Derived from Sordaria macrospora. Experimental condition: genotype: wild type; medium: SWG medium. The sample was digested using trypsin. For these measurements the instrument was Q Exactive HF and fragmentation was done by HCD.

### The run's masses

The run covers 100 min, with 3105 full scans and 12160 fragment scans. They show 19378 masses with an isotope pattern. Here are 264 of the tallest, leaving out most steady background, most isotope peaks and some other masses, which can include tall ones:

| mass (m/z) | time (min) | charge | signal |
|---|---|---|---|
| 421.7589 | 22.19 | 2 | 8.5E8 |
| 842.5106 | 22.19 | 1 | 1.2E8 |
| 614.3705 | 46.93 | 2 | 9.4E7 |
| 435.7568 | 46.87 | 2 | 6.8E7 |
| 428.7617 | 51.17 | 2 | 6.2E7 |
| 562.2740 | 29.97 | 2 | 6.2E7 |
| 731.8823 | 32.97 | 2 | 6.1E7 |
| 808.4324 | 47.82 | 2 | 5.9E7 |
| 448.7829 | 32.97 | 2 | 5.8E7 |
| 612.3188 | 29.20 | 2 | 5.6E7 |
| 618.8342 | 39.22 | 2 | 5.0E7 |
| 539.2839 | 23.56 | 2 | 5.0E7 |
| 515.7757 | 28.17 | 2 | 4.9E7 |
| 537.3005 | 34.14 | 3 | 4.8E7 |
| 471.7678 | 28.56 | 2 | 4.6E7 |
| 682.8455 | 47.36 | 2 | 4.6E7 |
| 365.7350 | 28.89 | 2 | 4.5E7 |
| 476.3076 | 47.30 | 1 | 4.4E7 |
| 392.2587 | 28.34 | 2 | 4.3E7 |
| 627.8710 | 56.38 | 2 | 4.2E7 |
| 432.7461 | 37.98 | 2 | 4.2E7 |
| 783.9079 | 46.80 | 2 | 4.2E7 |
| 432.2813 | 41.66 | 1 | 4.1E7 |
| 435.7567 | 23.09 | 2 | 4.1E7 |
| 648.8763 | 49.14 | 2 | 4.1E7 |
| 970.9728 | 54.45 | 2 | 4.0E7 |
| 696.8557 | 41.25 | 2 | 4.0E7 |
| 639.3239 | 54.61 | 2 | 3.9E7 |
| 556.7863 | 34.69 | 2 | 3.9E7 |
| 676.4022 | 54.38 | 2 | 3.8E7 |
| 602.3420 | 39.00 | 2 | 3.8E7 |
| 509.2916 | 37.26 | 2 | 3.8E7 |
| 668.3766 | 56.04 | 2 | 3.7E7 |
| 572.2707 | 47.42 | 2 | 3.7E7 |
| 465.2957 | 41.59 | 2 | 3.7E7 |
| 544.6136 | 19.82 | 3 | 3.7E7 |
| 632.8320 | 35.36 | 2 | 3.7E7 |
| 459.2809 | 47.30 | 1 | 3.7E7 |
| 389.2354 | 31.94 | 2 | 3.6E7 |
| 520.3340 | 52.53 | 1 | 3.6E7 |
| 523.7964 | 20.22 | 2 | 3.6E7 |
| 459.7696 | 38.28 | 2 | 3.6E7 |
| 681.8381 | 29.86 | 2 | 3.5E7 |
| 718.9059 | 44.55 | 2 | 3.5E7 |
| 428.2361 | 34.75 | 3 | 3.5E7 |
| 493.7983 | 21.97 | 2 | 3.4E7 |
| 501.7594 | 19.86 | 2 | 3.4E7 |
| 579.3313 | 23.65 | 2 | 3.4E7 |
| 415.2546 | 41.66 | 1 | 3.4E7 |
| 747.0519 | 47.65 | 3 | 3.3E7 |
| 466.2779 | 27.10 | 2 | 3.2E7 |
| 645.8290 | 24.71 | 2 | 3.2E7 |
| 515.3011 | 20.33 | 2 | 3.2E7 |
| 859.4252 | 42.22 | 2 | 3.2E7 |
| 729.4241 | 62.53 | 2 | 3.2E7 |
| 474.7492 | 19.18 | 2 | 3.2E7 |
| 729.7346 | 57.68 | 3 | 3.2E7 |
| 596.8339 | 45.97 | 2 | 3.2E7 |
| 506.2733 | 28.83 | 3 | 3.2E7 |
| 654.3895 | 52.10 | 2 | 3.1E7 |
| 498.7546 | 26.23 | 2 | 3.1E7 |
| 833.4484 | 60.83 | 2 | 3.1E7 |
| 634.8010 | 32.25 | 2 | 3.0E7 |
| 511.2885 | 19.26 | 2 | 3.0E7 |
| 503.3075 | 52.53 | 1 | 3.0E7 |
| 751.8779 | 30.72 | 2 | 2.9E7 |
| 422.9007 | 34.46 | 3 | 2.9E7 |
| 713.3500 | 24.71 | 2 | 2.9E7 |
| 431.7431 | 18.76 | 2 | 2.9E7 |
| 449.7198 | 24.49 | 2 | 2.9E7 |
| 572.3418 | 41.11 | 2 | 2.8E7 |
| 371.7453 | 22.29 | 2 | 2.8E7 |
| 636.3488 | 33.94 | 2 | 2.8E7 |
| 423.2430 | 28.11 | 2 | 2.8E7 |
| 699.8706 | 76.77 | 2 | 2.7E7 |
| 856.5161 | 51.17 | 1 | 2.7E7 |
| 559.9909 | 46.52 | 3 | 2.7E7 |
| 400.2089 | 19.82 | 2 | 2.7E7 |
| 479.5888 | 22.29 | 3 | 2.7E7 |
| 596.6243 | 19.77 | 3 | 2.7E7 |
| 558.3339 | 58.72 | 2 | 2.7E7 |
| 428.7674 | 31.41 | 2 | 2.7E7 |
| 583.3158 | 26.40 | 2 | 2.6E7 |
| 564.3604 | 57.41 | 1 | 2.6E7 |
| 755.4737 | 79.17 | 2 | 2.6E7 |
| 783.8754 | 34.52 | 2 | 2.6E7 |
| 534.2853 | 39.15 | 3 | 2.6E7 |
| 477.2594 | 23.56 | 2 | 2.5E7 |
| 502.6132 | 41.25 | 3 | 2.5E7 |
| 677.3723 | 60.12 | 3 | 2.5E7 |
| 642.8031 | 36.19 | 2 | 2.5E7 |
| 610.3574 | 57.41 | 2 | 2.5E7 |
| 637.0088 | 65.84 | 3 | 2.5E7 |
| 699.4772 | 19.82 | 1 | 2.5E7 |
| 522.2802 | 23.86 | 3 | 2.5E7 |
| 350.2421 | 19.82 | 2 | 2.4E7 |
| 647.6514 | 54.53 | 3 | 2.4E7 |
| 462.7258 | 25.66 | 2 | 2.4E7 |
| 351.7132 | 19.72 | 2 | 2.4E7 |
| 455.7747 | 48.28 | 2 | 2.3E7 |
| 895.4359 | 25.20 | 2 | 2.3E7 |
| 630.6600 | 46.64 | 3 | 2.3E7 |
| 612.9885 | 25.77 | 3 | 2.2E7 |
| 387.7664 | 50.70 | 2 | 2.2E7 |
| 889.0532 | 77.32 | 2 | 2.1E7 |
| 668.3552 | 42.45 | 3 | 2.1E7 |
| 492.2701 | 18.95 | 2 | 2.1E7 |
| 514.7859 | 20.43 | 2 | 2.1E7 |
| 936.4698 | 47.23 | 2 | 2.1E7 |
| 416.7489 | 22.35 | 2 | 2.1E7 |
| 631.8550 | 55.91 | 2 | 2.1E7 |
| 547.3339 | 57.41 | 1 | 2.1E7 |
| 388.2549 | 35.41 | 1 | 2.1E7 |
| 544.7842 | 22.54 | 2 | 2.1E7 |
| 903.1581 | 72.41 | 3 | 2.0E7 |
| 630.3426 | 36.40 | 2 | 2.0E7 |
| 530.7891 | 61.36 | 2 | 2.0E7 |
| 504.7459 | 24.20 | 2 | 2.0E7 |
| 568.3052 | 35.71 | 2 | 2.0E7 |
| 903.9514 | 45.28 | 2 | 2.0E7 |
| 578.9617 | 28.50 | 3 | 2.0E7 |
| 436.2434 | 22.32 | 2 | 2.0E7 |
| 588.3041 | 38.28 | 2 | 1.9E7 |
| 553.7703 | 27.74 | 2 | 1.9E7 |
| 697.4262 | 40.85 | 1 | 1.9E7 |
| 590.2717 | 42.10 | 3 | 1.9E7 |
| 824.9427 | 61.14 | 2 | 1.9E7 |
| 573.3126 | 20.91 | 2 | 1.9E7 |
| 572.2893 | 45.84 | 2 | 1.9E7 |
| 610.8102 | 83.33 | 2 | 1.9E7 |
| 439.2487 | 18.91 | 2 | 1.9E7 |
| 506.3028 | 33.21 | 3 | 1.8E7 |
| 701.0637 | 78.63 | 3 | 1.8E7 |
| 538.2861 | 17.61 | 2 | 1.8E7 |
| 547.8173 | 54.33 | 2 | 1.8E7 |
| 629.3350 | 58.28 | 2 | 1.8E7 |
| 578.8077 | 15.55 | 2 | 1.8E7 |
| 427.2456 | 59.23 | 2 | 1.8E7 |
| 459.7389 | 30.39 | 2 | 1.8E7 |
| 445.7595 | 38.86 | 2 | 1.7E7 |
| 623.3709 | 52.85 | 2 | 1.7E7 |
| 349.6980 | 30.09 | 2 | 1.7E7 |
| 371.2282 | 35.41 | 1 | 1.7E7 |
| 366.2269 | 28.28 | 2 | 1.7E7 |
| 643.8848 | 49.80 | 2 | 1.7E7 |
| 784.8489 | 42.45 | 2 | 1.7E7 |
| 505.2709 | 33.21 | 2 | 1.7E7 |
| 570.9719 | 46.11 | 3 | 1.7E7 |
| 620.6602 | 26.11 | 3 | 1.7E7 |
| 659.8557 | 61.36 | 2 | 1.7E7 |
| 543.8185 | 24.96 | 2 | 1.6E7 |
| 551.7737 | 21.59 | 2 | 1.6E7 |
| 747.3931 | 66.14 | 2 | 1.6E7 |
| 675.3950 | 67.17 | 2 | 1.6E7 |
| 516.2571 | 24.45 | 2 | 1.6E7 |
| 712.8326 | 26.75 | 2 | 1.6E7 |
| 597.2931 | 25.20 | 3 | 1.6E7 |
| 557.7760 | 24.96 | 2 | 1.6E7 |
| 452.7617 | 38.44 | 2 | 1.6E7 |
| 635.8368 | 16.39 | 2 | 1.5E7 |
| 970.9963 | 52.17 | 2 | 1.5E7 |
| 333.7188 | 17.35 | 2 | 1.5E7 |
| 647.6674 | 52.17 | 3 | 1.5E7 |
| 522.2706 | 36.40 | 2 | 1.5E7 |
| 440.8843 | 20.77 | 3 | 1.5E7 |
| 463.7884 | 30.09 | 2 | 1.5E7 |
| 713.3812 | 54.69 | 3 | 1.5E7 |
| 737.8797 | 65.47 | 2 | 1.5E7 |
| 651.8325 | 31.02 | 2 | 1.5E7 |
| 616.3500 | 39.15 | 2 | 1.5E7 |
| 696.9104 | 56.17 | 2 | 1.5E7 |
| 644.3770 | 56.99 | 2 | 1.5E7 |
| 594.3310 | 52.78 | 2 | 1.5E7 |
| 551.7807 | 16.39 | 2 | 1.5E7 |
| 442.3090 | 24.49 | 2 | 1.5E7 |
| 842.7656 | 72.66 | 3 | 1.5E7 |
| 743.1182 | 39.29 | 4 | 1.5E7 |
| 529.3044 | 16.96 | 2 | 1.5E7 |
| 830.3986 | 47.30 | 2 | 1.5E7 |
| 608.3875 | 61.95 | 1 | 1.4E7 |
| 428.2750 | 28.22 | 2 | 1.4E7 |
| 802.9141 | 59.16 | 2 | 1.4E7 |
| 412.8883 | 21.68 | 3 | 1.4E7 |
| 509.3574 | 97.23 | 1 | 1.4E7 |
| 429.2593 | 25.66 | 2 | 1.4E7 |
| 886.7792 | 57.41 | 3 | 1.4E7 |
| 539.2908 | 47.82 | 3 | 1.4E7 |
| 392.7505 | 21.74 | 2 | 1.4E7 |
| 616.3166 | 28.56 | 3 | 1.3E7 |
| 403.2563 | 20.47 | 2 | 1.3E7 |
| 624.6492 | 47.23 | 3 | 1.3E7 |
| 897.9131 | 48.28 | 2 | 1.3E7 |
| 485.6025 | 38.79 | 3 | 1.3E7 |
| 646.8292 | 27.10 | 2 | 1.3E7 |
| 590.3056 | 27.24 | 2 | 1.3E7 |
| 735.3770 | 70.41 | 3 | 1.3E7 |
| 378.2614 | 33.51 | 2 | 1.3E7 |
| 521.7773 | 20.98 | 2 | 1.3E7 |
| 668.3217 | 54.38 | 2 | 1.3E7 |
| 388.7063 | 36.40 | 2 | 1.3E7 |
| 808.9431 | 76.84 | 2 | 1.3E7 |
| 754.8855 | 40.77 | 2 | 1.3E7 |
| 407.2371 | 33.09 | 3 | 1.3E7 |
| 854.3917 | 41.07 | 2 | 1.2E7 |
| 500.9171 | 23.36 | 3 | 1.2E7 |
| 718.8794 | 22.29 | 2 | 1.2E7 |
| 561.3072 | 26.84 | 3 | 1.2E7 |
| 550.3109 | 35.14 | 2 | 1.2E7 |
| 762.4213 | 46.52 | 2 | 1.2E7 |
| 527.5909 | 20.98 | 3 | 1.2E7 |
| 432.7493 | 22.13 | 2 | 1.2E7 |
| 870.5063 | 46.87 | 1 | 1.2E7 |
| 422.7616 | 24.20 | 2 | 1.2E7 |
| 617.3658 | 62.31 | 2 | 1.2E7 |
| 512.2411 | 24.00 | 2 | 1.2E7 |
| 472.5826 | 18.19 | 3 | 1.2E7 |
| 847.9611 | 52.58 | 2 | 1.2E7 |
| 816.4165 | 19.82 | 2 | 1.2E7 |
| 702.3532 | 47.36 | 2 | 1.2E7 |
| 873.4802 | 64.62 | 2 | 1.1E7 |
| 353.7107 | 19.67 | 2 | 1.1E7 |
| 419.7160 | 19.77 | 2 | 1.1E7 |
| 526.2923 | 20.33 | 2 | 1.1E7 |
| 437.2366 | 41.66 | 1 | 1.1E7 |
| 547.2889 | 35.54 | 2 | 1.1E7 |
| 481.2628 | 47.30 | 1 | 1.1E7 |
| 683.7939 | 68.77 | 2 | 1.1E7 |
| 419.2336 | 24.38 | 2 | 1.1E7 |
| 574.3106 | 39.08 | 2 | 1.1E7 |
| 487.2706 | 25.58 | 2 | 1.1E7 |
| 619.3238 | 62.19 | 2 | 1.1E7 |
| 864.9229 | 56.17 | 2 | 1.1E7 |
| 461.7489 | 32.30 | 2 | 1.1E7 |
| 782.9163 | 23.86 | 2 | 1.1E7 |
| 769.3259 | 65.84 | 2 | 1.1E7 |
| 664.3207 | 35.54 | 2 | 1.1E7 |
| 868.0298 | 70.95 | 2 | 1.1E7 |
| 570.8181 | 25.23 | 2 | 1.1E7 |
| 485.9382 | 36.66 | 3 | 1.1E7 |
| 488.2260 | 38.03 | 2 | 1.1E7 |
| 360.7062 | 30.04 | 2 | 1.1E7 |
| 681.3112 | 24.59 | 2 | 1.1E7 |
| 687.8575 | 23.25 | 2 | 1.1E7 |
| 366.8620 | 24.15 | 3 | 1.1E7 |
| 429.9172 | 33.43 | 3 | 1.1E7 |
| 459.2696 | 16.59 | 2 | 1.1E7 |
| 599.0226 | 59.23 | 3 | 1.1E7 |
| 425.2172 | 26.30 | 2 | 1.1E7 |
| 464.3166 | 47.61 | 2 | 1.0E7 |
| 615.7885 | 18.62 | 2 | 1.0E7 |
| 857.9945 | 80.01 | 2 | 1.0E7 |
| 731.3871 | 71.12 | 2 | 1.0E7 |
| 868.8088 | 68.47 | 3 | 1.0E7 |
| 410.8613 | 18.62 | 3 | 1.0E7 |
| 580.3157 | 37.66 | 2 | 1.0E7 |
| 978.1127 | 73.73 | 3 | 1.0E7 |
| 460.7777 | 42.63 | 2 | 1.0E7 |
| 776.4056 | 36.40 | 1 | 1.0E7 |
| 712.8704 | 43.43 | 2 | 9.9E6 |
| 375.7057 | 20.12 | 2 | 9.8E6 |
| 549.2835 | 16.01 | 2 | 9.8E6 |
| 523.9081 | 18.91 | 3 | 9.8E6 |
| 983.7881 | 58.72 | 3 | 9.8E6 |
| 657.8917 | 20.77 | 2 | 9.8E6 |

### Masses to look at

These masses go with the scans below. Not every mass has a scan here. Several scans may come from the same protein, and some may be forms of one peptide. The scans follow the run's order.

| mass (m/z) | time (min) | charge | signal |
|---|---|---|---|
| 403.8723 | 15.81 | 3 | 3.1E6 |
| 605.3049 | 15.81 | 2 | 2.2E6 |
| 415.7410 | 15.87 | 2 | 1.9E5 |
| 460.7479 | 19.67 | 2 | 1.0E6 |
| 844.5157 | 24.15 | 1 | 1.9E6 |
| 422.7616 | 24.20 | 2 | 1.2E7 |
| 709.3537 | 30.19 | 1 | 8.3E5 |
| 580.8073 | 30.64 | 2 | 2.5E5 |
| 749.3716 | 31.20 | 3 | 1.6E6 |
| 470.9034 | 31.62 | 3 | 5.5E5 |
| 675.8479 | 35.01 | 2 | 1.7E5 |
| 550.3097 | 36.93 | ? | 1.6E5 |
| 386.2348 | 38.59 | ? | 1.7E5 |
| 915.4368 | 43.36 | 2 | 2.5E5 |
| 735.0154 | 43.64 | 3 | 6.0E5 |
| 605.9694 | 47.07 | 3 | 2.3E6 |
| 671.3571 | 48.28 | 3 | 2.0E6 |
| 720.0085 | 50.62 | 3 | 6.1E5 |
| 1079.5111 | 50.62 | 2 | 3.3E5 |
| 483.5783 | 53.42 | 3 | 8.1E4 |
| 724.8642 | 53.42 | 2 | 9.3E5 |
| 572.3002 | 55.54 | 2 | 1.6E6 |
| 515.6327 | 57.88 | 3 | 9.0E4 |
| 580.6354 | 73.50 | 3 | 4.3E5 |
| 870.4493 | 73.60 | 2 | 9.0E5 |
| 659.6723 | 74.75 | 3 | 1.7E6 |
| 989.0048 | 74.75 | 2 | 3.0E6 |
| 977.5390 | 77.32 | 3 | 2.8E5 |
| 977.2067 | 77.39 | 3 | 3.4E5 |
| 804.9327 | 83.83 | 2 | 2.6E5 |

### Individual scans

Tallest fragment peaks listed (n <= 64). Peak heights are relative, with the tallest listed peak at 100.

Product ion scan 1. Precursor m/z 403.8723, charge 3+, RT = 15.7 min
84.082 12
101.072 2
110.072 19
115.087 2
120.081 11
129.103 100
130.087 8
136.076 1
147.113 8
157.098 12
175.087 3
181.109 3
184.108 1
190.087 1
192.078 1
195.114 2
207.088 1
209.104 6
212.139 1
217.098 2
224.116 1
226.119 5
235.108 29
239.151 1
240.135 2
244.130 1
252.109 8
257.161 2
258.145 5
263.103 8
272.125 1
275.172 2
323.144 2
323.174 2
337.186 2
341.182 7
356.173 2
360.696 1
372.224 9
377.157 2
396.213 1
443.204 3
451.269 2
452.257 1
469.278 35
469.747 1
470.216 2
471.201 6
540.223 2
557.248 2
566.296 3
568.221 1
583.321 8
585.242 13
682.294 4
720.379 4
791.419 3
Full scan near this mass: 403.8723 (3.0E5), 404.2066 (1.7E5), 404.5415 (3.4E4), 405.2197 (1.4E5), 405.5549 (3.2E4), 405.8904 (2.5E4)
Rank 1: GVDFAHNPPQK
Assignment confidence: very high
From: Malate dehydrogenase (SMACR_07106, A0A8S8ZPP0)
Ions assigned: 147.113 [y1], 275.172 [y2], 372.224 [y3], 469.278 [y4], 583.321 [y5], 720.379 [y6], 360.696 [y6(2+)], 791.419 [y7], 396.213 [y7(2+)], 469.747 [y8(2+)], 157.098 [b2], 272.125 [b3], 130.087 [y1-17], 257.161 [y2-18], 258.145 [y2-17], 451.269 [y4-18], 566.296 [y5-17], 129.103 [a2], 244.130 [a3], 181.109 [int. AH-28], 195.114 [int. PP], 209.104 [int. AH], 224.116 [int. HN-28], 226.119 [int. PQ], 235.108 [int. DF-28], 252.109 [int. HN], 263.103 [int. DF], 323.144 [int. AHN], 323.174 [int. PPQ], 356.173 [int. FAH], 470.216 [int. FAHN], 471.201 [int. DFAH], 84.082 [Imm-K-17], 101.072 [Imm-Q], 110.072 [Imm-H], 120.081 [Imm-F]

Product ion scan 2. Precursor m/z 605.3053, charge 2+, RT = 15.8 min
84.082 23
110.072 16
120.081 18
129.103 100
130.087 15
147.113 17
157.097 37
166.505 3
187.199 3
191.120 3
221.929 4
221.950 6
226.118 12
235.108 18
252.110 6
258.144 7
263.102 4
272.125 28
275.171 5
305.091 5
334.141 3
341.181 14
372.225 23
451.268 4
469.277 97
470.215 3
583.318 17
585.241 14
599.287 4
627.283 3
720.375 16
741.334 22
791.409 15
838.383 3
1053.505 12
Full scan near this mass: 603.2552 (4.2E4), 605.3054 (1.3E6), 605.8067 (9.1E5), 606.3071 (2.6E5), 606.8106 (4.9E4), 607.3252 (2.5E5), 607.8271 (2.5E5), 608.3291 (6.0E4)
The same neutral mass as scan 1, at another charge and at about the same time. Shared peaks include that scan's b3, y1, y2, y3, y4, y5, y6 and y7.
Rank 1: GVDFAHNPPQK
Assignment confidence: very high
From: Malate dehydrogenase (SMACR_07106, A0A8S8ZPP0)
Ions assigned: 147.113 [y1], 275.171 [y2], 372.225 [y3], 469.277 [y4], 583.318 [y5], 720.375 [y6], 791.409 [y7], 1053.505 [y9], 157.097 [b2], 272.125 [b3], 627.283 [b6], 741.334 [b7], 838.383 [b8], 130.087 [y1-17], 258.144 [y2-17], 451.268 [y4-18], 129.103 [a2], 226.118 [int. PQ], 235.108 [int. DF-28], 252.110 [int. HN], 263.102 [int. DF], 334.141 [int. DFA], 470.215 [int. FAHN], 84.082 [Imm-K-17], 110.072 [Imm-H], 120.081 [Imm-F]

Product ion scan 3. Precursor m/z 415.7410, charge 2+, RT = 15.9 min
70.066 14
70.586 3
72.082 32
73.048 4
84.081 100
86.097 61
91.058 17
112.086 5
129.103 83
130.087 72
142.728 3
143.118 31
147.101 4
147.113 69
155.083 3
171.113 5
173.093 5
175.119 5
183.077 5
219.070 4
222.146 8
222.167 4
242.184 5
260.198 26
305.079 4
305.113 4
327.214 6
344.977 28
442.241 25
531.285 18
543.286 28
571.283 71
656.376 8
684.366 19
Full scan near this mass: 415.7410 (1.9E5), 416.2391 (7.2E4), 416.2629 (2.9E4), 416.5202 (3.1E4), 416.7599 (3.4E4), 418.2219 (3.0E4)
Rank 1: GIRDELK
Assignment confidence: very high
From: GST N-terminal domain-containing protein (SMACR_00542, A0A8S9A122)
Ions assigned: 147.113 [y1], 260.198 [y2], 171.113 [b2], 327.214 [b3], 442.241 [b4], 571.283 [b5], 684.366 [b6], 129.103 [y1-18], 130.087 [y1-17], 242.184 [y2-18], 143.118 [a2], 543.286 [a5], 656.376 [a6], 84.081 [Imm-K-17], 86.097 [Imm-L/I], 112.086 [Imm-R-17]

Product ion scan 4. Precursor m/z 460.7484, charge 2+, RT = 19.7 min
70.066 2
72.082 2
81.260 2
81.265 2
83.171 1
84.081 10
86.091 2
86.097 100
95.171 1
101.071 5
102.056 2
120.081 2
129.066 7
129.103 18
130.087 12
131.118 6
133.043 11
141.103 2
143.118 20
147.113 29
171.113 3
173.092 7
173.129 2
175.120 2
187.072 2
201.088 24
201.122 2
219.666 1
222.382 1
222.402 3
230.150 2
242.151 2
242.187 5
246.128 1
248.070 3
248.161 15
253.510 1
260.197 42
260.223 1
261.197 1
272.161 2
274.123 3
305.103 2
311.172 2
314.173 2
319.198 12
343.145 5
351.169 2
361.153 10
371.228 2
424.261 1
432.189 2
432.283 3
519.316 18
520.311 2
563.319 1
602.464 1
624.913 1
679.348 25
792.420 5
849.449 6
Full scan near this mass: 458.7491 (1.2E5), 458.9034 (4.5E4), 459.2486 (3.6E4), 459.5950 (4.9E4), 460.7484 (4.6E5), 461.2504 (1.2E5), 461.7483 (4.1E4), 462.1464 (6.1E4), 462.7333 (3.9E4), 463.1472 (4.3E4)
Rank 1: AGLC[+57.0215]SLATK
Assignment confidence: very high
From: Vesicular-fusion protein SEC17 (SMACR_02395, A0A8S8ZJ07)
Ions assigned: 147.113 [y1], 248.161 [y2], 319.198 [y3], 432.283 [y4], 519.316 [y5], 679.348 [y6], 849.449 [y8], 129.066 [b2], 242.151 [b3], 129.103 [y1-18], 130.087 [y1-17], 230.150 [y2-18], 101.071 [a2], 143.118 [int. GL-28], 171.113 [int. GL], 173.092 [int. AT], 173.129 [int. SL-28], 201.122 [int. SL], 246.128 [int. LC[+57.0215]-28], 248.070 [int. C[+57.0215]S], 272.161 [int. SLA], 274.123 [int. LC[+57.0215]], 343.145 [int. LC[+57.0215]S-18], 361.153 [int. LC[+57.0215]S], 432.189 [int. C[+57.0215]SLA], 84.081 [Imm-K-17], 86.097 [Imm-L/I], 133.043 [Imm-C(cam)]

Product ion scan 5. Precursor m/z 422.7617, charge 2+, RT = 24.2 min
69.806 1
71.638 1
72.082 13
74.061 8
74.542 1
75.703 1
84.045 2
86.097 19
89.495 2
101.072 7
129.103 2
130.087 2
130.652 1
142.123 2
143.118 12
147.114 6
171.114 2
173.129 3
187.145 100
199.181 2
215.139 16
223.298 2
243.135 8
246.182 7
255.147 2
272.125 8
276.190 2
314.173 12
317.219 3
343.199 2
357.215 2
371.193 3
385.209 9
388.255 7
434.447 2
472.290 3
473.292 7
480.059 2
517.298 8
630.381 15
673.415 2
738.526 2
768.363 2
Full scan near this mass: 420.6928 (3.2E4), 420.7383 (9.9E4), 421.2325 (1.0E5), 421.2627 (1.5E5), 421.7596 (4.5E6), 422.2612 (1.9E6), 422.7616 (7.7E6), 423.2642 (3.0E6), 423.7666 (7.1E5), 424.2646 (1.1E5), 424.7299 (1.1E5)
Rank 1: TLLEAAVK
Assignment confidence: very high
From: Malate dehydrogenase (SMACR_07106, A0A8S8ZPP0)
Ions assigned: 147.114 [y1], 246.182 [y2], 317.219 [y3], 388.255 [y4], 517.298 [y5], 630.381 [y6], 215.139 [b2], 129.103 [y1-18], 130.087 [y1-17], 74.061 [a1], 187.145 [a2], 143.118 [int. AV-28], 171.114 [int. AV], 243.135 [int. LE], 272.125 [int. EAA], 314.173 [int. LEA], 371.193 [int. EAAV], 385.209 [int. LEAA], 72.082 [Imm-V], 84.045 [Imm-E-18], 86.097 [Imm-L/I]

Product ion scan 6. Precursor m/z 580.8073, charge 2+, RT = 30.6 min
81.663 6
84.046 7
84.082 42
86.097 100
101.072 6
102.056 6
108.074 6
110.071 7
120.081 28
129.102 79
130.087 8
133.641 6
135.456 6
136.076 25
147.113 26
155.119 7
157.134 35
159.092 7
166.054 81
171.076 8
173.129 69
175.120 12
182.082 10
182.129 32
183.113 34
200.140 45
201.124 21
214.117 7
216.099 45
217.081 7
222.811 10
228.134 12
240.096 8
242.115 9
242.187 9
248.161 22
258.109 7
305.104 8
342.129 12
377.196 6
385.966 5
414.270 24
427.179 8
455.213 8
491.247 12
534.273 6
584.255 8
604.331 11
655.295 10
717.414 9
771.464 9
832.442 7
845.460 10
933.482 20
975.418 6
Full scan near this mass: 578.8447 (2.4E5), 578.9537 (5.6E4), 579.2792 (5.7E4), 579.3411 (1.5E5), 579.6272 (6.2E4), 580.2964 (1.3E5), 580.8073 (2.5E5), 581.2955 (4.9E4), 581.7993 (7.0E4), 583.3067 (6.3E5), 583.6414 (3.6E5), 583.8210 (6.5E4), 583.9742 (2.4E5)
Rank 1: QVTDLLNETK
Assignment confidence: high
From: GST N-terminal domain-containing protein (SMACR_00542, A0A8S9A122)
Ions assigned: 147.113 [y1], 248.161 [y2], 491.247 [y4], 604.331 [y5], 717.414 [y6], 832.442 [y7], 933.482 [y8], 228.134 [b2], 129.102 [y1-18], 130.087 [y1-17], 427.179 [b4-17], 101.072 [a1], 200.140 [a2], 84.046 [Imm-E-18], 84.082 [Imm-K-17], 86.097 [Imm-L/I], 102.056 [Imm-E]

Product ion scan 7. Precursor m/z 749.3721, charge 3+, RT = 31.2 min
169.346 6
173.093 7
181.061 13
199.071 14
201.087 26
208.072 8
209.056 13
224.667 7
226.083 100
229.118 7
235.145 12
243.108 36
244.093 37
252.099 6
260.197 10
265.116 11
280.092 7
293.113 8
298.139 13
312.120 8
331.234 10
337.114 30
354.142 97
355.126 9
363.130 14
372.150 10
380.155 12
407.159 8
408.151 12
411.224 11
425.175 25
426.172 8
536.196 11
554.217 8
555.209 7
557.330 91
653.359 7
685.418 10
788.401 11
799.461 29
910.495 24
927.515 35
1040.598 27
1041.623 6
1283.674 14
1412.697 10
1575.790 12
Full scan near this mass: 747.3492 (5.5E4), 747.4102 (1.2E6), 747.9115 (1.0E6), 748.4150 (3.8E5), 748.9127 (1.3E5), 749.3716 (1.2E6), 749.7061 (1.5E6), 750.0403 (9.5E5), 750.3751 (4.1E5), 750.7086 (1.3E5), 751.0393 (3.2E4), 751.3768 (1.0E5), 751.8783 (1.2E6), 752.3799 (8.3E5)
Rank 1: ENQAEVYENELQNKPEAIK
Assignment confidence: very high
From: Vesicular-fusion protein SEC17 (SMACR_02395, A0A8S8ZJ07)
Ions assigned: 260.197 [y2], 331.234 [y3], 557.330 [y5], 685.418 [y6], 799.461 [y7], 927.515 [y8], 1040.598 [y9], 1283.674 [y11], 1575.790 [y13], 788.401 [y13(2+)], 244.093 [b2], 372.150 [b3], 910.495 [y8-17], 226.083 [b2-18], 354.142 [b3-18], 355.126 [b3-17], 425.175 [b4-18], 554.217 [b5-18], 555.209 [b5-17], 173.093 [int. AE-28], 201.087 [int. AE], 229.118 [int. EV], 243.108 [int. NQ], 265.116 [int. YE-28], 293.113 [int. YE], 298.139 [int. PEA], 411.224 [int. PEAI], 536.196 [int. YENE]

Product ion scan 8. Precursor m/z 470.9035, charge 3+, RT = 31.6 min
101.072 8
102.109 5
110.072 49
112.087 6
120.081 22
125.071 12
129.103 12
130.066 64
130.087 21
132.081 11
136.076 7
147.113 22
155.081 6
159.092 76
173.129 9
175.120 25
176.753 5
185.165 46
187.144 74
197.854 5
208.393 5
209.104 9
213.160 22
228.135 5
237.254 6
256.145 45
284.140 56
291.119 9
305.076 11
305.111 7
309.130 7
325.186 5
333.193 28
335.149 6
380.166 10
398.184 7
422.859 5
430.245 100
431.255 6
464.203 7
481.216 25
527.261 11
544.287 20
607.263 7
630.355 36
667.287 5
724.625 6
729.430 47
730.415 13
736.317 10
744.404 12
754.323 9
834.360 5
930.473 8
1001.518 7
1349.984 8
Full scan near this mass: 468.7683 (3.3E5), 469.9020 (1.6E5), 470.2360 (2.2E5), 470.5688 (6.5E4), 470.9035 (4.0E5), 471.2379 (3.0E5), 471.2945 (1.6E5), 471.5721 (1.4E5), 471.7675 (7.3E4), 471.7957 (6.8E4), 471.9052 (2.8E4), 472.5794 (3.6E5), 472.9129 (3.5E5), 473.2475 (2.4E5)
Rank 1: TGNHAWSLNPWK
Assignment confidence: very high
From: GST N-terminal domain-containing protein (SMACR_00542, A0A8S9A122)
Ions assigned: 147.113 [y1], 333.193 [y2], 430.245 [y3], 544.287 [y4], 744.404 [y6], 930.473 [y7], 1001.518 [y8], 481.216 [b5], 667.287 [b6], 754.323 [b7], 129.103 [y1-18], 130.087 [y1-17], 527.261 [y4-17], 736.317 [b7-18], 309.130 [int. GNH], 325.186 [int. LNP], 380.166 [int. GNHA], 398.184 [int. NPW], 110.072 [Imm-H], 159.092 [Imm-W]

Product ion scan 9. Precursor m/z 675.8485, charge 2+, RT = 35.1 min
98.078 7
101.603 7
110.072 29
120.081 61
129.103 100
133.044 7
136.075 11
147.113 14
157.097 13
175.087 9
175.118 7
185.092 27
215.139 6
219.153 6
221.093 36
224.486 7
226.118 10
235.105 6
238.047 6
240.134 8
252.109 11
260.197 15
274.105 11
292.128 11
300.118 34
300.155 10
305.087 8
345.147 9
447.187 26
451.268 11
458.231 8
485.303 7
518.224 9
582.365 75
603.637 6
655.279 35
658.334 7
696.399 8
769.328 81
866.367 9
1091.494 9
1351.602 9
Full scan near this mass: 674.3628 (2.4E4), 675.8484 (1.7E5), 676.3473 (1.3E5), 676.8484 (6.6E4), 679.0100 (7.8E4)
Rank 1: [+27.9949]-GVDFAHNPPQKL
Assignment confidence: high
From: Malate dehydrogenase (SMACR_07106, A0A8S8ZPP0)
Ions assigned: 260.197 [y2], 485.303 [y4], 582.365 [y5], 696.399 [y6], 185.092 [b2], 300.118 [b3], 447.187 [b4], 518.224 [b5], 655.279 [b6], 769.328 [b7], 866.367 [b8], 1091.494 [b10], 157.097 [a2], 226.118 [int. PQ], 252.109 [int. HN], 451.268 [int. PPQK], 110.072 [Imm-H], 120.081 [Imm-F]

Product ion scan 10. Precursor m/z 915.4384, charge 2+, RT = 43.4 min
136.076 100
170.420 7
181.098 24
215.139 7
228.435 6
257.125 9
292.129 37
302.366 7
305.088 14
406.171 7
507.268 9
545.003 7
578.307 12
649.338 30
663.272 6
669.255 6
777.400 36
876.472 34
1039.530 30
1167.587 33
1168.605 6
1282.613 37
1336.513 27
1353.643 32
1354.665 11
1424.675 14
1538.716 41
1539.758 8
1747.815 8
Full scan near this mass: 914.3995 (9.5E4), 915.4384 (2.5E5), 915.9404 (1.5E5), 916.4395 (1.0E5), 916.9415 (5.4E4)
Rank 1: YQNAADQYVQAANAFR
Assignment confidence: very high
From: Vesicular-fusion protein SEC17 (SMACR_02395, A0A8S8ZJ07)
Ions assigned: 507.268 [y4], 578.307 [y5], 649.338 [y6], 777.400 [y7], 876.472 [y8], 1039.530 [y9], 1167.587 [y10], 1282.613 [y11], 1353.643 [y12], 1424.675 [y13], 1538.716 [y14], 292.129 [b2], 406.171 [b3], 663.272 [b6], 257.125 [int. NAA], 136.076 [Imm-Y]

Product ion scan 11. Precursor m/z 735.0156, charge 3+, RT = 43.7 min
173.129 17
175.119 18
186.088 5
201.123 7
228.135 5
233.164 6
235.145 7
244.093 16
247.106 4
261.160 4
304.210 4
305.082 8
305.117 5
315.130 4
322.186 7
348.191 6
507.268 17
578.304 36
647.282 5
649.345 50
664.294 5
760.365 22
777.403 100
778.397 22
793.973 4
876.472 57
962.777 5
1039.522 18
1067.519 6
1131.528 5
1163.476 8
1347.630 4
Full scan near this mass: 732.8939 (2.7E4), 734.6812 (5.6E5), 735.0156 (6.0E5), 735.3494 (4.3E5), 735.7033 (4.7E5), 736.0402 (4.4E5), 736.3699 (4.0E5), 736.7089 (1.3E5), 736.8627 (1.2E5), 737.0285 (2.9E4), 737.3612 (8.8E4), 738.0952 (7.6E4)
Rank 1: EDKYQNAADQYVQAANAFR as its M+1 isotope
Assignment confidence: high
From: Vesicular-fusion protein SEC17 (SMACR_02395, A0A8S8ZJ07)
Ions assigned: 175.119 [y1], 322.186 [y2], 507.268 [y4], 578.304 [y5], 649.345 [y6], 777.403 [y7], 876.472 [y8], 1039.522 [y9], 664.294 [b5], 1163.476 [b10], 760.365 [y7-17], 186.088 [int. NA], 228.135 [int. VQ], 244.093 [int. DQ], 315.130 [int. ADQ]

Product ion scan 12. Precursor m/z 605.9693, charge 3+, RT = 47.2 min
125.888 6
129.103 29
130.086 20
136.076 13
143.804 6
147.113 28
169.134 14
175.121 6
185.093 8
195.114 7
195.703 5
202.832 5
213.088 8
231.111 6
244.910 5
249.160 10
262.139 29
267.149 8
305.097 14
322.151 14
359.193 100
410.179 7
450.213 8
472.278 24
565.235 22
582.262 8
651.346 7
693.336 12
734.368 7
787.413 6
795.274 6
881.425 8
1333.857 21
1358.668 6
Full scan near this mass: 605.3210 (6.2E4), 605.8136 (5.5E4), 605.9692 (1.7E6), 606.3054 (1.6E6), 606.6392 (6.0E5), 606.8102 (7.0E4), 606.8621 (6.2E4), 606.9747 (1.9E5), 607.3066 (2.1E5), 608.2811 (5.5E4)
Rank 1: [+42.0106]-AAHQDKIEFFDIPDK
Assignment confidence: very high
From: GST N-terminal domain-containing protein (SMACR_00542, A0A8S9A122)
Ions assigned: 147.113 [y1], 262.139 [y2], 359.193 [y3], 472.278 [y4], 734.368 [y6], 185.093 [b2], 322.151 [b3], 450.213 [b4], 565.235 [b5], 693.336 [b6], 129.103 [y1-18], 130.086 [y1-17], 213.088 [int. PD]

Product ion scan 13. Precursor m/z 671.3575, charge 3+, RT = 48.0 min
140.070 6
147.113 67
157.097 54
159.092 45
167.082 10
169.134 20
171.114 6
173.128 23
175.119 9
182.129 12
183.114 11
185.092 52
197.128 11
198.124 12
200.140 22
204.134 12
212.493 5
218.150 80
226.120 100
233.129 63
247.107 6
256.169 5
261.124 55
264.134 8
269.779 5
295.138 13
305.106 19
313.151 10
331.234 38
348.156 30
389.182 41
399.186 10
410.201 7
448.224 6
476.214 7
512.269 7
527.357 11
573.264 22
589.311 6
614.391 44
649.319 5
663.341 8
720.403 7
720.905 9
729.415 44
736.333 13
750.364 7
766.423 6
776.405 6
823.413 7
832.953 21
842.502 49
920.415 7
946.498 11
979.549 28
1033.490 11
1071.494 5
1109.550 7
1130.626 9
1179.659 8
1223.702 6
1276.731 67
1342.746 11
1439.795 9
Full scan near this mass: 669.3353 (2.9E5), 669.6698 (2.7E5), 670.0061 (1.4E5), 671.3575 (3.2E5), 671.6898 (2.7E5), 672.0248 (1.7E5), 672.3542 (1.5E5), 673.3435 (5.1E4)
Rank 1: YPSPQYPSLHLDSPVLAK
Assignment confidence: very high
From: GST N-terminal domain-containing protein (SMACR_00542, A0A8S9A122)
Ions assigned: 147.113 [y1], 218.150 [y2], 331.234 [y3], 527.357 [y5], 614.391 [y6], 729.415 [y7], 842.502 [y8], 979.549 [y9], 1179.659 [y11], 1276.731 [y12], 1439.795 [y13], 720.403 [y13(2+)], 832.953 [y15(2+)], 261.124 [b2], 348.156 [b3], 573.264 [b5], 736.333 [b6], 920.415 [b8], 1033.490 [b9], 200.140 [y2-18], 233.129 [a2], 157.097 [int. PS-28], 167.082 [int. PS-18], 169.134 [int. PV-28], 185.092 [int. PS], 197.128 [int. PV], 198.124 [int. PQ-28], 226.120 [int. PQ], 295.138 [int. SPQ-18], 313.151 [int. SPQ], 389.182 [int. PQY], 399.186 [int. DSPV], 476.214 [int. SPQY], 720.905 [y13(2+) M+1]

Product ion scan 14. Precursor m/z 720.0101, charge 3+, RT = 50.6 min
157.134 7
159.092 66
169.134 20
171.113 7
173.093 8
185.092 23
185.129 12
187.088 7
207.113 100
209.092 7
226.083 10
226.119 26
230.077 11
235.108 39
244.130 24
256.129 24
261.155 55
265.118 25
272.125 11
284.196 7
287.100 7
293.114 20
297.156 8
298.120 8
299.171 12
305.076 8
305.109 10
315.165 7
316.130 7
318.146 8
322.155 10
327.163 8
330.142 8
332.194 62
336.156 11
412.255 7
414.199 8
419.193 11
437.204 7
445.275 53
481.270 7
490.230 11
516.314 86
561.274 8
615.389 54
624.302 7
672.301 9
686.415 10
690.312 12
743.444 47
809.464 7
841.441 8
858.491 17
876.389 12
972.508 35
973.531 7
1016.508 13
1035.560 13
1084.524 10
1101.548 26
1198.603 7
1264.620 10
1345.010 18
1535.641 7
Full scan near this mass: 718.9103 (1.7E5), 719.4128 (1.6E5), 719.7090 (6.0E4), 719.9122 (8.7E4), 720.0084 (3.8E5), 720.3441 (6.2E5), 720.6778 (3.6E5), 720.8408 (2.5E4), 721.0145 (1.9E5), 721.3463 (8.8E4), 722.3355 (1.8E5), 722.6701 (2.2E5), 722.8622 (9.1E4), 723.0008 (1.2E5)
Rank 1: AYTTAAEWYENDGAVALANK
Assignment confidence: very high
From: Vesicular-fusion protein SEC17 (SMACR_02395, A0A8S8ZJ07)
Ions assigned: 261.155 [y2], 332.194 [y3], 445.275 [y4], 516.314 [y5], 615.389 [y6], 686.415 [y7], 743.444 [y8], 972.508 [y10], 1101.548 [y11], 1264.620 [y12], 235.108 [b2], 336.156 [b3], 437.204 [b4], 244.130 [y2-17], 315.165 [y3-17], 841.441 [y9-17], 1084.524 [y11-17], 624.302 [y12-17(2+)], 318.146 [b3-18], 419.193 [b4-18], 490.230 [b5-18], 561.274 [b6-18], 690.312 [b7-18], 876.389 [b8-18], 207.113 [a2], 157.134 [int. AL-28], 171.113 [int. AV], 173.093 [int. TA], 185.129 [int. AL], 230.077 [int. ND], 265.118 [int. YT], 272.125 [int. AAE], 284.196 [int. VAL], 287.100 [int. NDG], 293.114 [int. YE], 298.120 [int. EW-18], 299.171 [int. LAN], 316.130 [int. EW], 159.092 [Imm-W]

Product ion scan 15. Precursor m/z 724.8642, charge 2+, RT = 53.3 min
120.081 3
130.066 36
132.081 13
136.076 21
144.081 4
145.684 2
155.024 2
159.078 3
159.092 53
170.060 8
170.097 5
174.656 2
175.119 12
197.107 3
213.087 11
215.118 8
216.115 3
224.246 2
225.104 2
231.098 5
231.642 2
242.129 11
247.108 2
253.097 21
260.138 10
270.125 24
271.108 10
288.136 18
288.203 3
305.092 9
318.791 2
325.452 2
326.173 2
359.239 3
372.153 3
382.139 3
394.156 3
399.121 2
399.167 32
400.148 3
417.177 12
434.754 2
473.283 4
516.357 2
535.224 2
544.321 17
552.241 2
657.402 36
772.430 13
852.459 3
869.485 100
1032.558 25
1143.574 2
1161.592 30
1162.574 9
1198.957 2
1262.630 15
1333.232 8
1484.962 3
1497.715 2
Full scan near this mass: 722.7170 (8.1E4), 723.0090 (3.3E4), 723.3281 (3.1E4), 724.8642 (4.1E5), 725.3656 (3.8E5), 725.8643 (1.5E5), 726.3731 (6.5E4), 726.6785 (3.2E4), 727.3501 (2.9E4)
Rank 1: WTEYPDIANALR
Assignment confidence: very high
From: GST N-terminal domain-containing protein (SMACR_00542, A0A8S9A122)
Ions assigned: 175.119 [y1], 288.203 [y2], 359.239 [y3], 473.283 [y4], 544.321 [y5], 657.402 [y6], 772.430 [y7], 869.485 [y8], 1032.558 [y9], 1161.592 [y10], 1262.630 [y11], 288.136 [b2], 417.177 [b3], 852.459 [y8-17], 1143.574 [y10-18], 270.125 [b2-18], 399.167 [b3-18], 260.138 [a2], 213.087 [int. PD], 231.098 [int. TE], 326.173 [int. PDI], 136.076 [Imm-Y], 159.092 [Imm-W]

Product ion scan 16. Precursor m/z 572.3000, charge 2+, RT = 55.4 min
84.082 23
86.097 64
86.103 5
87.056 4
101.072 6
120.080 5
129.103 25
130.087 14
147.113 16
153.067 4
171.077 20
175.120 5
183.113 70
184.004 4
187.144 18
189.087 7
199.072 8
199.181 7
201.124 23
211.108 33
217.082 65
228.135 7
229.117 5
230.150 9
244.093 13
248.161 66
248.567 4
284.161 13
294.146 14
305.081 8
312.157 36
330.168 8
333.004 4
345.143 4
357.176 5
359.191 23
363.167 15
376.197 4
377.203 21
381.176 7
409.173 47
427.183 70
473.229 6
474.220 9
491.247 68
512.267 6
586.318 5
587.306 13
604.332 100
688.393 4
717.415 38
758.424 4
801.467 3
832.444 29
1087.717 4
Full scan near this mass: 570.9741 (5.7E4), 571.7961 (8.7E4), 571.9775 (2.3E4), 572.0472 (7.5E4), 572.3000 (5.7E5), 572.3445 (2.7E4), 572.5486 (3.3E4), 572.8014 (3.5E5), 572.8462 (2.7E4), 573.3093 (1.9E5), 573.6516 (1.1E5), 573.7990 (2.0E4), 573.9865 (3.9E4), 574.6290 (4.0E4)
Compared with scan 6, this peptide measures about 17.01 Da lighter. Recurring here: scan 6's y1, y2, y4, y5, y6 and y7.
Rank 1: [-17.0265]-QVTDLLNETK
Assignment confidence: very high
From: GST N-terminal domain-containing protein (SMACR_00542, A0A8S9A122)
Ions assigned: 147.113 [y1], 248.161 [y2], 377.203 [y3], 491.247 [y4], 604.332 [y5], 717.415 [y6], 832.444 [y7], 211.108 [b2], 312.157 [b3], 427.183 [b4], 129.103 [y1-18], 130.087 [y1-17], 230.150 [y2-18], 359.191 [y3-18], 474.220 [y4-17], 586.318 [y5-18], 587.306 [y5-17], 294.146 [b3-18], 409.173 [b4-18], 183.113 [a2], 284.161 [a3], 189.087 [int. TD-28], 199.072 [int. TD-18], 201.124 [int. VT], 217.082 [int. TD], 228.135 [int. LN], 229.117 [int. DL], 244.093 [int. NE], 330.168 [int. TDL], 345.143 [int. NET], 357.176 [int. LNE], 84.082 [Imm-K-17], 86.097 [Imm-L/I], 87.056 [Imm-N], 101.072 [Imm-Q]

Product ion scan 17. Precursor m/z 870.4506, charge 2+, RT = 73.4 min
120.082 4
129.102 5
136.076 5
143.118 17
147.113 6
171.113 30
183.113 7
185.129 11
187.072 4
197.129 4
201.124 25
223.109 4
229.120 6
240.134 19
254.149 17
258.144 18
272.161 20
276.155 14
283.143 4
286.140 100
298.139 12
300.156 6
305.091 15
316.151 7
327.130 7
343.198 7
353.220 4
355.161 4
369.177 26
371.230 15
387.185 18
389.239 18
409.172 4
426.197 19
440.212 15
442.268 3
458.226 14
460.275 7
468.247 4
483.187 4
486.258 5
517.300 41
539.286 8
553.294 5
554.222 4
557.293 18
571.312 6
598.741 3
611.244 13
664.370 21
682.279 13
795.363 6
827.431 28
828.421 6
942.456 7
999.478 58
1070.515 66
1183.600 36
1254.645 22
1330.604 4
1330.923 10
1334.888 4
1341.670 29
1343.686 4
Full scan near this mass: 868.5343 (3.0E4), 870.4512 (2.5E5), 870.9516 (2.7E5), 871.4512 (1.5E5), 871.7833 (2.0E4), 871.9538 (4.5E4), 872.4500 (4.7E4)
Rank 1: VADLSALAGDYFGAIEK
Assignment confidence: very high
From: Vesicular-fusion protein SEC17 (SMACR_02395, A0A8S8ZJ07)
Ions assigned: 147.113 [y1], 276.155 [y2], 389.239 [y3], 460.275 [y4], 517.300 [y5], 664.370 [y6], 827.431 [y7], 942.456 [y8], 999.478 [y9], 1070.515 [y10], 1183.600 [y11], 1254.645 [y12], 1341.670 [y13], 171.113 [b2], 286.140 [b3], 486.258 [b5], 557.293 [b6], 129.102 [y1-18], 371.230 [y3-18], 442.268 [y4-18], 468.247 [b5-18], 539.286 [b6-18], 143.118 [a2], 258.144 [a3], 183.113 [int. LS-18], 185.129 [int. AL], 187.072 [int. AD], 201.124 [int. LS], 229.120 [int. DL], 254.149 [int. LSA-18], 272.161 [int. LSA], 298.139 [int. DLS-18], 300.156 [int. ADL], 316.151 [int. DLS], 343.198 [int. SALA], 387.185 [int. ADLS], 483.187 [int. GDYF], 120.082 [Imm-F], 136.076 [Imm-Y]

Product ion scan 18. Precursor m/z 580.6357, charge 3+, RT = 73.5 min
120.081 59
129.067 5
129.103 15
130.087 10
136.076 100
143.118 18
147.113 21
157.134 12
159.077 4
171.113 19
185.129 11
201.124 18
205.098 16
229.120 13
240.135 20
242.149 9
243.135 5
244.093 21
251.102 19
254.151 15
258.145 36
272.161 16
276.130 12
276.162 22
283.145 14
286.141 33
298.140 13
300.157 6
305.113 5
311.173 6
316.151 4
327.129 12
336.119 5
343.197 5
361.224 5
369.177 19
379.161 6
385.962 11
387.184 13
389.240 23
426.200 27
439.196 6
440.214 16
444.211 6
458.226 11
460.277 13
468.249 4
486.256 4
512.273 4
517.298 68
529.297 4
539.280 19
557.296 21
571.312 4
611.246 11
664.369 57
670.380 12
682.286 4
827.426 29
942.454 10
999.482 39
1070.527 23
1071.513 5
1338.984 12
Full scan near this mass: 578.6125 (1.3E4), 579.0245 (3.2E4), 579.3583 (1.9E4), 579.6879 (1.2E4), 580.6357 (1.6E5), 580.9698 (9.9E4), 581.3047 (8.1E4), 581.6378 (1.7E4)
The same neutral mass as scan 17, at another charge and at about the same time. Recurring here: that scan's y3, y4, y5, y6, y7, y8, y9 and y10.
Rank 1: VADLSALAGDYFGAIEK
Assignment confidence: very high
From: Vesicular-fusion protein SEC17 (SMACR_02395, A0A8S8ZJ07)
Ions assigned: 147.113 [y1], 389.240 [y3], 460.277 [y4], 517.298 [y5], 664.369 [y6], 827.426 [y7], 942.454 [y8], 999.482 [y9], 1070.527 [y10], 171.113 [b2], 286.141 [b3], 486.256 [b5], 557.296 [b6], 670.380 [b7], 129.103 [y1-18], 130.087 [y1-17], 468.249 [b5-18], 539.280 [b6-18], 143.118 [a2], 258.145 [a3], 529.297 [a6], 129.067 [int. AG], 157.134 [int. AL-28], 159.077 [int. SA], 185.129 [int. AL], 201.124 [int. LS], 205.098 [int. FG], 229.120 [int. DL], 242.149 [int. LAG], 243.135 [int. IE], 244.093 [int. AGD], 254.151 [int. LSA-18], 272.161 [int. LSA], 298.140 [int. DLS-18], 300.157 [int. ADL], 316.151 [int. DLS], 336.119 [int. GDY], 343.197 [int. SALA], 439.196 [int. YFGA], 120.081 [Imm-F], 136.076 [Imm-Y]

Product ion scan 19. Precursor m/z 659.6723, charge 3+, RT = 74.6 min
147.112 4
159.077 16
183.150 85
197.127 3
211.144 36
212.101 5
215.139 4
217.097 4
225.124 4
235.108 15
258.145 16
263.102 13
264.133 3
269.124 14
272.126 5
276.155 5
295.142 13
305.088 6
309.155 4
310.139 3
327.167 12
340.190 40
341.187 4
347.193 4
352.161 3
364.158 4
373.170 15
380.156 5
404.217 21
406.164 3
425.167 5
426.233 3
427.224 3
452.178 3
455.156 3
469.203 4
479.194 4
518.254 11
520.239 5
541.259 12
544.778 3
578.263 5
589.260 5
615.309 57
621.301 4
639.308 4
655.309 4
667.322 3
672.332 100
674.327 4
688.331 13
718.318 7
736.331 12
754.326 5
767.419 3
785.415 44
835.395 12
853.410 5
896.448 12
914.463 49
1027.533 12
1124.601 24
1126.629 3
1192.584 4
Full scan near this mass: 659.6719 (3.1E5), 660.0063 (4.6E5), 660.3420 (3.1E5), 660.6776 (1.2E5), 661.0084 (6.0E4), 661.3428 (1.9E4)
Rank 1: TGVDFFSVPIELGPNGAEK
Assignment confidence: very high
From: Malate dehydrogenase (SMACR_07106, A0A8S8ZPP0)
Ions assigned: 147.112 [y1], 276.155 [y2], 347.193 [y3], 404.217 [y4], 518.254 [y5], 615.309 [y6], 672.332 [y7], 785.415 [y8], 914.463 [y9], 1027.533 [y10], 1124.601 [y11], 159.077 [b2], 258.145 [b3], 373.170 [b4], 520.239 [b5], 853.410 [b8], 1192.584 [b11], 655.309 [y7-17], 896.448 [y9-18], 736.331 [b7-18], 835.395 [b8-18], 183.150 [int. PI-28], 197.127 [int. VP], 211.144 [int. PI], 212.101 [int. PN], 217.097 [int. FS-18], 235.108 [int. FS], 263.102 [int. DF], 269.124 [int. GPN], 272.126 [int. GVD], 295.142 [int. FF], 469.203 [int. PNGAE]

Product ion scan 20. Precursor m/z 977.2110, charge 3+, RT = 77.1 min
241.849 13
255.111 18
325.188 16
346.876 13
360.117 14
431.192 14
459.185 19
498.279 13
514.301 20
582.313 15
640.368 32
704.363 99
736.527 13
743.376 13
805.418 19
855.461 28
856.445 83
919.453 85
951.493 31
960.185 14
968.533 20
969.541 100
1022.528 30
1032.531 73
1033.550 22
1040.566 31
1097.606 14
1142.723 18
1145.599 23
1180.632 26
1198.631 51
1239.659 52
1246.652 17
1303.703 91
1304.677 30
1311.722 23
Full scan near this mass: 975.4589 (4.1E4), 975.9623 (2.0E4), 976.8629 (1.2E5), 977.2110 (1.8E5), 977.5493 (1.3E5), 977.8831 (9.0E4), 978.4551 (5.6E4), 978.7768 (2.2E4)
Rank 1: KGQTVNDIIAGTIGGTVGTLLNTPM[+15.9949]DVVK as its M+1 isotope
Assignment confidence: high
From: Uncharacterized protein (SMACR_03474, A0A8S8ZXQ1)
Ions assigned: 704.363 [y6], 805.418 [y7], 919.453 [y8], 1032.531 [y9], 1246.652 [y11], 1303.703 [y12], 514.301 [b5], 743.376 [b7], 856.445 [b8], 969.541 [b9], 1040.566 [b10], 1097.606 [b11], 1198.631 [b12], 1311.722 [b13], 640.368 [y6-64], 855.461 [y8-64], 968.533 [y9-64], 1180.632 [b12-18]

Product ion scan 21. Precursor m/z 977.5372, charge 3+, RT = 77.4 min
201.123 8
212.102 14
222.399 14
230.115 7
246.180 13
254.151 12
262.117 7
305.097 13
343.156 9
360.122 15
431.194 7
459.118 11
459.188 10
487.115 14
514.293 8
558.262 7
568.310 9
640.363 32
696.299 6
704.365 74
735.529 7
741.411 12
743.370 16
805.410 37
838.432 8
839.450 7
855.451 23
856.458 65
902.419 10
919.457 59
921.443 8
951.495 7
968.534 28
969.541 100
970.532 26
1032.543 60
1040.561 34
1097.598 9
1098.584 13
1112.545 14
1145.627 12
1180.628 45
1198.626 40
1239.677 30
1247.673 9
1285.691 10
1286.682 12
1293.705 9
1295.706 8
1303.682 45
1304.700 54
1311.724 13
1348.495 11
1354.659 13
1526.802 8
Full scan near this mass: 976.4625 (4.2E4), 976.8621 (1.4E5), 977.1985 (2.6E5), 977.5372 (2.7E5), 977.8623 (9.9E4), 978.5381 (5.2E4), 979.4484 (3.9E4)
Rank 1: KGQTVNDIIAGTIGGTVGTLLNTPM[+15.9949]DVVK as its M+2 isotope
Assignment confidence: very high
From: Uncharacterized protein (SMACR_03474, A0A8S8ZXQ1)
Ions assigned: 246.180 [y2], 704.365 [y6], 805.410 [y7], 919.457 [y8], 1032.543 [y9], 1145.627 [y10], 1303.682 [y12], 514.293 [b5], 743.370 [b7], 856.458 [b8], 969.541 [b9], 1040.561 [b10], 1097.598 [b11], 1198.626 [b12], 1311.724 [b13], 1526.802 [b16], 640.363 [y6-64], 741.411 [y7-64], 855.451 [y8-64], 902.419 [y8-17], 968.534 [y9-64], 1285.691 [y12-18], 1286.682 [y12-17], 838.432 [b8-18], 1180.628 [b12-18], 1293.705 [b13-18], 201.123 [int. TV], 212.102 [int. QT-18], 230.115 [int. QT], 360.122 [int. PM[+15.9949]D], 459.188 [int. PM[+15.9949]DV], 558.262 [int. PM[+15.9949]DVV]

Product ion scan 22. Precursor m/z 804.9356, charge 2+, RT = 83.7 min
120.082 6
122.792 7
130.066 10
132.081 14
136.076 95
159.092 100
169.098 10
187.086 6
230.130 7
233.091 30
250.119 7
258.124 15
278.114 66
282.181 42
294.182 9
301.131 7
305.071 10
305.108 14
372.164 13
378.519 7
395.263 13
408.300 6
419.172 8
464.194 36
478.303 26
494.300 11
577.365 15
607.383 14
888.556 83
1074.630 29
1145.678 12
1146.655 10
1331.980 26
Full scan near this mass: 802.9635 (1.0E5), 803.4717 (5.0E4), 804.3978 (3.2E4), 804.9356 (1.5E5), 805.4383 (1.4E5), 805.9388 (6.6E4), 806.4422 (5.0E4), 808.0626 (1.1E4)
Rank 1: YNWAWPAILTVFK
Assignment confidence: very high
From: Uncharacterized protein (SMACR_03474, A0A8S8ZXQ1)
Ions assigned: 294.182 [y2], 494.300 [y4], 607.383 [y5], 888.556 [y8], 1074.630 [y9], 1145.678 [y10], 278.114 [b2], 464.194 [b3], 250.119 [a2], 169.098 [int. PA], 230.130 [int. WA-28], 258.124 [int. WA], 282.181 [int. PAI], 301.131 [int. NW], 395.263 [int. PAIL], 120.082 [Imm-F], 136.076 [Imm-Y], 159.092 [Imm-W]

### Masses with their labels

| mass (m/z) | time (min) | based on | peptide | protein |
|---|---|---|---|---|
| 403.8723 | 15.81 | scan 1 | GVDFAHNPPQK | Malate dehydrogenase (A0A8S8ZPP0) |
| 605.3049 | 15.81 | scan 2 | GVDFAHNPPQK | Malate dehydrogenase (A0A8S8ZPP0) |
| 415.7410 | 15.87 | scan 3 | GIRDELK | GST N-terminal domain-containing protein (A0A8S9A122) |
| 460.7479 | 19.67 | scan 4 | AGLC[+57.0215]SLATK | Vesicular-fusion protein SEC17 (A0A8S8ZJ07) |
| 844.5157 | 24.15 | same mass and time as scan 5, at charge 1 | TLLEAAVK | Malate dehydrogenase (A0A8S8ZPP0) |
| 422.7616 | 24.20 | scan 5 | TLLEAAVK | Malate dehydrogenase (A0A8S8ZPP0) |
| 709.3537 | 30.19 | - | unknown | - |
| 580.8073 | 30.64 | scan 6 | QVTDLLNETK | GST N-terminal domain-containing protein (A0A8S9A122) |
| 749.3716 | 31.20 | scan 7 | ENQAEVYENELQNKPEAIK | Vesicular-fusion protein SEC17 (A0A8S8ZJ07) |
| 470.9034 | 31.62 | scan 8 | TGNHAWSLNPWK | GST N-terminal domain-containing protein (A0A8S9A122) |
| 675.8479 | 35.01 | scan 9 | [+27.9949]-GVDFAHNPPQKL | Malate dehydrogenase (A0A8S8ZPP0) |
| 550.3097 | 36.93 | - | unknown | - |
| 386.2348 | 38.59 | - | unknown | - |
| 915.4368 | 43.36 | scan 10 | YQNAADQYVQAANAFR | Vesicular-fusion protein SEC17 (A0A8S8ZJ07) |
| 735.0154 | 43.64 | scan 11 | EDKYQNAADQYVQAANAFR as its M+1 isotope | Vesicular-fusion protein SEC17 (A0A8S8ZJ07) |
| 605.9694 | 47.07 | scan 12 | [+42.0106]-AAHQDKIEFFDIPDK | GST N-terminal domain-containing protein (A0A8S9A122) |
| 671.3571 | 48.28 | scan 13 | YPSPQYPSLHLDSPVLAK | GST N-terminal domain-containing protein (A0A8S9A122) |
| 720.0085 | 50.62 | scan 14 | AYTTAAEWYENDGAVALANK | Vesicular-fusion protein SEC17 (A0A8S8ZJ07) |
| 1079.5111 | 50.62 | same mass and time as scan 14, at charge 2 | AYTTAAEWYENDGAVALANK | Vesicular-fusion protein SEC17 (A0A8S8ZJ07) |
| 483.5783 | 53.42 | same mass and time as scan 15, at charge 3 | WTEYPDIANALR | GST N-terminal domain-containing protein (A0A8S9A122) |
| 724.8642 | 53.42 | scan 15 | WTEYPDIANALR | GST N-terminal domain-containing protein (A0A8S9A122) |
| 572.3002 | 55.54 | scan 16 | [-17.0265]-QVTDLLNETK | GST N-terminal domain-containing protein (A0A8S9A122) |
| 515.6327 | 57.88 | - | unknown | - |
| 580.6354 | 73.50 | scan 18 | VADLSALAGDYFGAIEK | Vesicular-fusion protein SEC17 (A0A8S8ZJ07) |
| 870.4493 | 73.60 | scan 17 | VADLSALAGDYFGAIEK | Vesicular-fusion protein SEC17 (A0A8S8ZJ07) |
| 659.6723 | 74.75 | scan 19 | TGVDFFSVPIELGPNGAEK | Malate dehydrogenase (A0A8S8ZPP0) |
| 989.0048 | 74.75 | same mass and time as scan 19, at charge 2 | TGVDFFSVPIELGPNGAEK | Malate dehydrogenase (A0A8S8ZPP0) |
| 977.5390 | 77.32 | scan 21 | KGQTVNDIIAGTIGGTVGTLLNTPM[+15.9949]DVVK as its M+2 isotope | Uncharacterized protein (A0A8S8ZXQ1) |
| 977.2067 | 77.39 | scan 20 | KGQTVNDIIAGTIGGTVGTLLNTPM[+15.9949]DVVK as its M+1 isotope | Uncharacterized protein (A0A8S8ZXQ1) |
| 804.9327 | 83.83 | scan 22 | YNWAWPAILTVFK | Uncharacterized protein (A0A8S8ZXQ1) |

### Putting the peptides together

- Scans 1, 2, 5, 9 and 19: 4 peptides of Malate dehydrogenase (SMACR_07106, A0A8S8ZPP0). These scans cover residues 272-290, 304-311 and 320-331 of its 331 residues.
- Scans 3, 6, 8, 12, 13, 15 and 16: 6 peptides of GST N-terminal domain-containing protein (SMACR_00542, A0A8S9A122). These scans cover residues 2-28, 44-55, 97-114 and 179-195 of its 256 residues.
- Scans 4, 7, 10, 11, 14, 17 and 18: 6 peptides of Vesicular-fusion protein SEC17 (SMACR_02395, A0A8S8ZJ07). These scans cover residues 30-48, 121-159, 164-180 and 205-213 of its 292 residues.
- Scans 20, 21 and 22: 2 peptides of Uncharacterized protein (SMACR_03474, A0A8S8ZXQ1). These scans cover residues 314-342 and 358-370 of its 418 residues.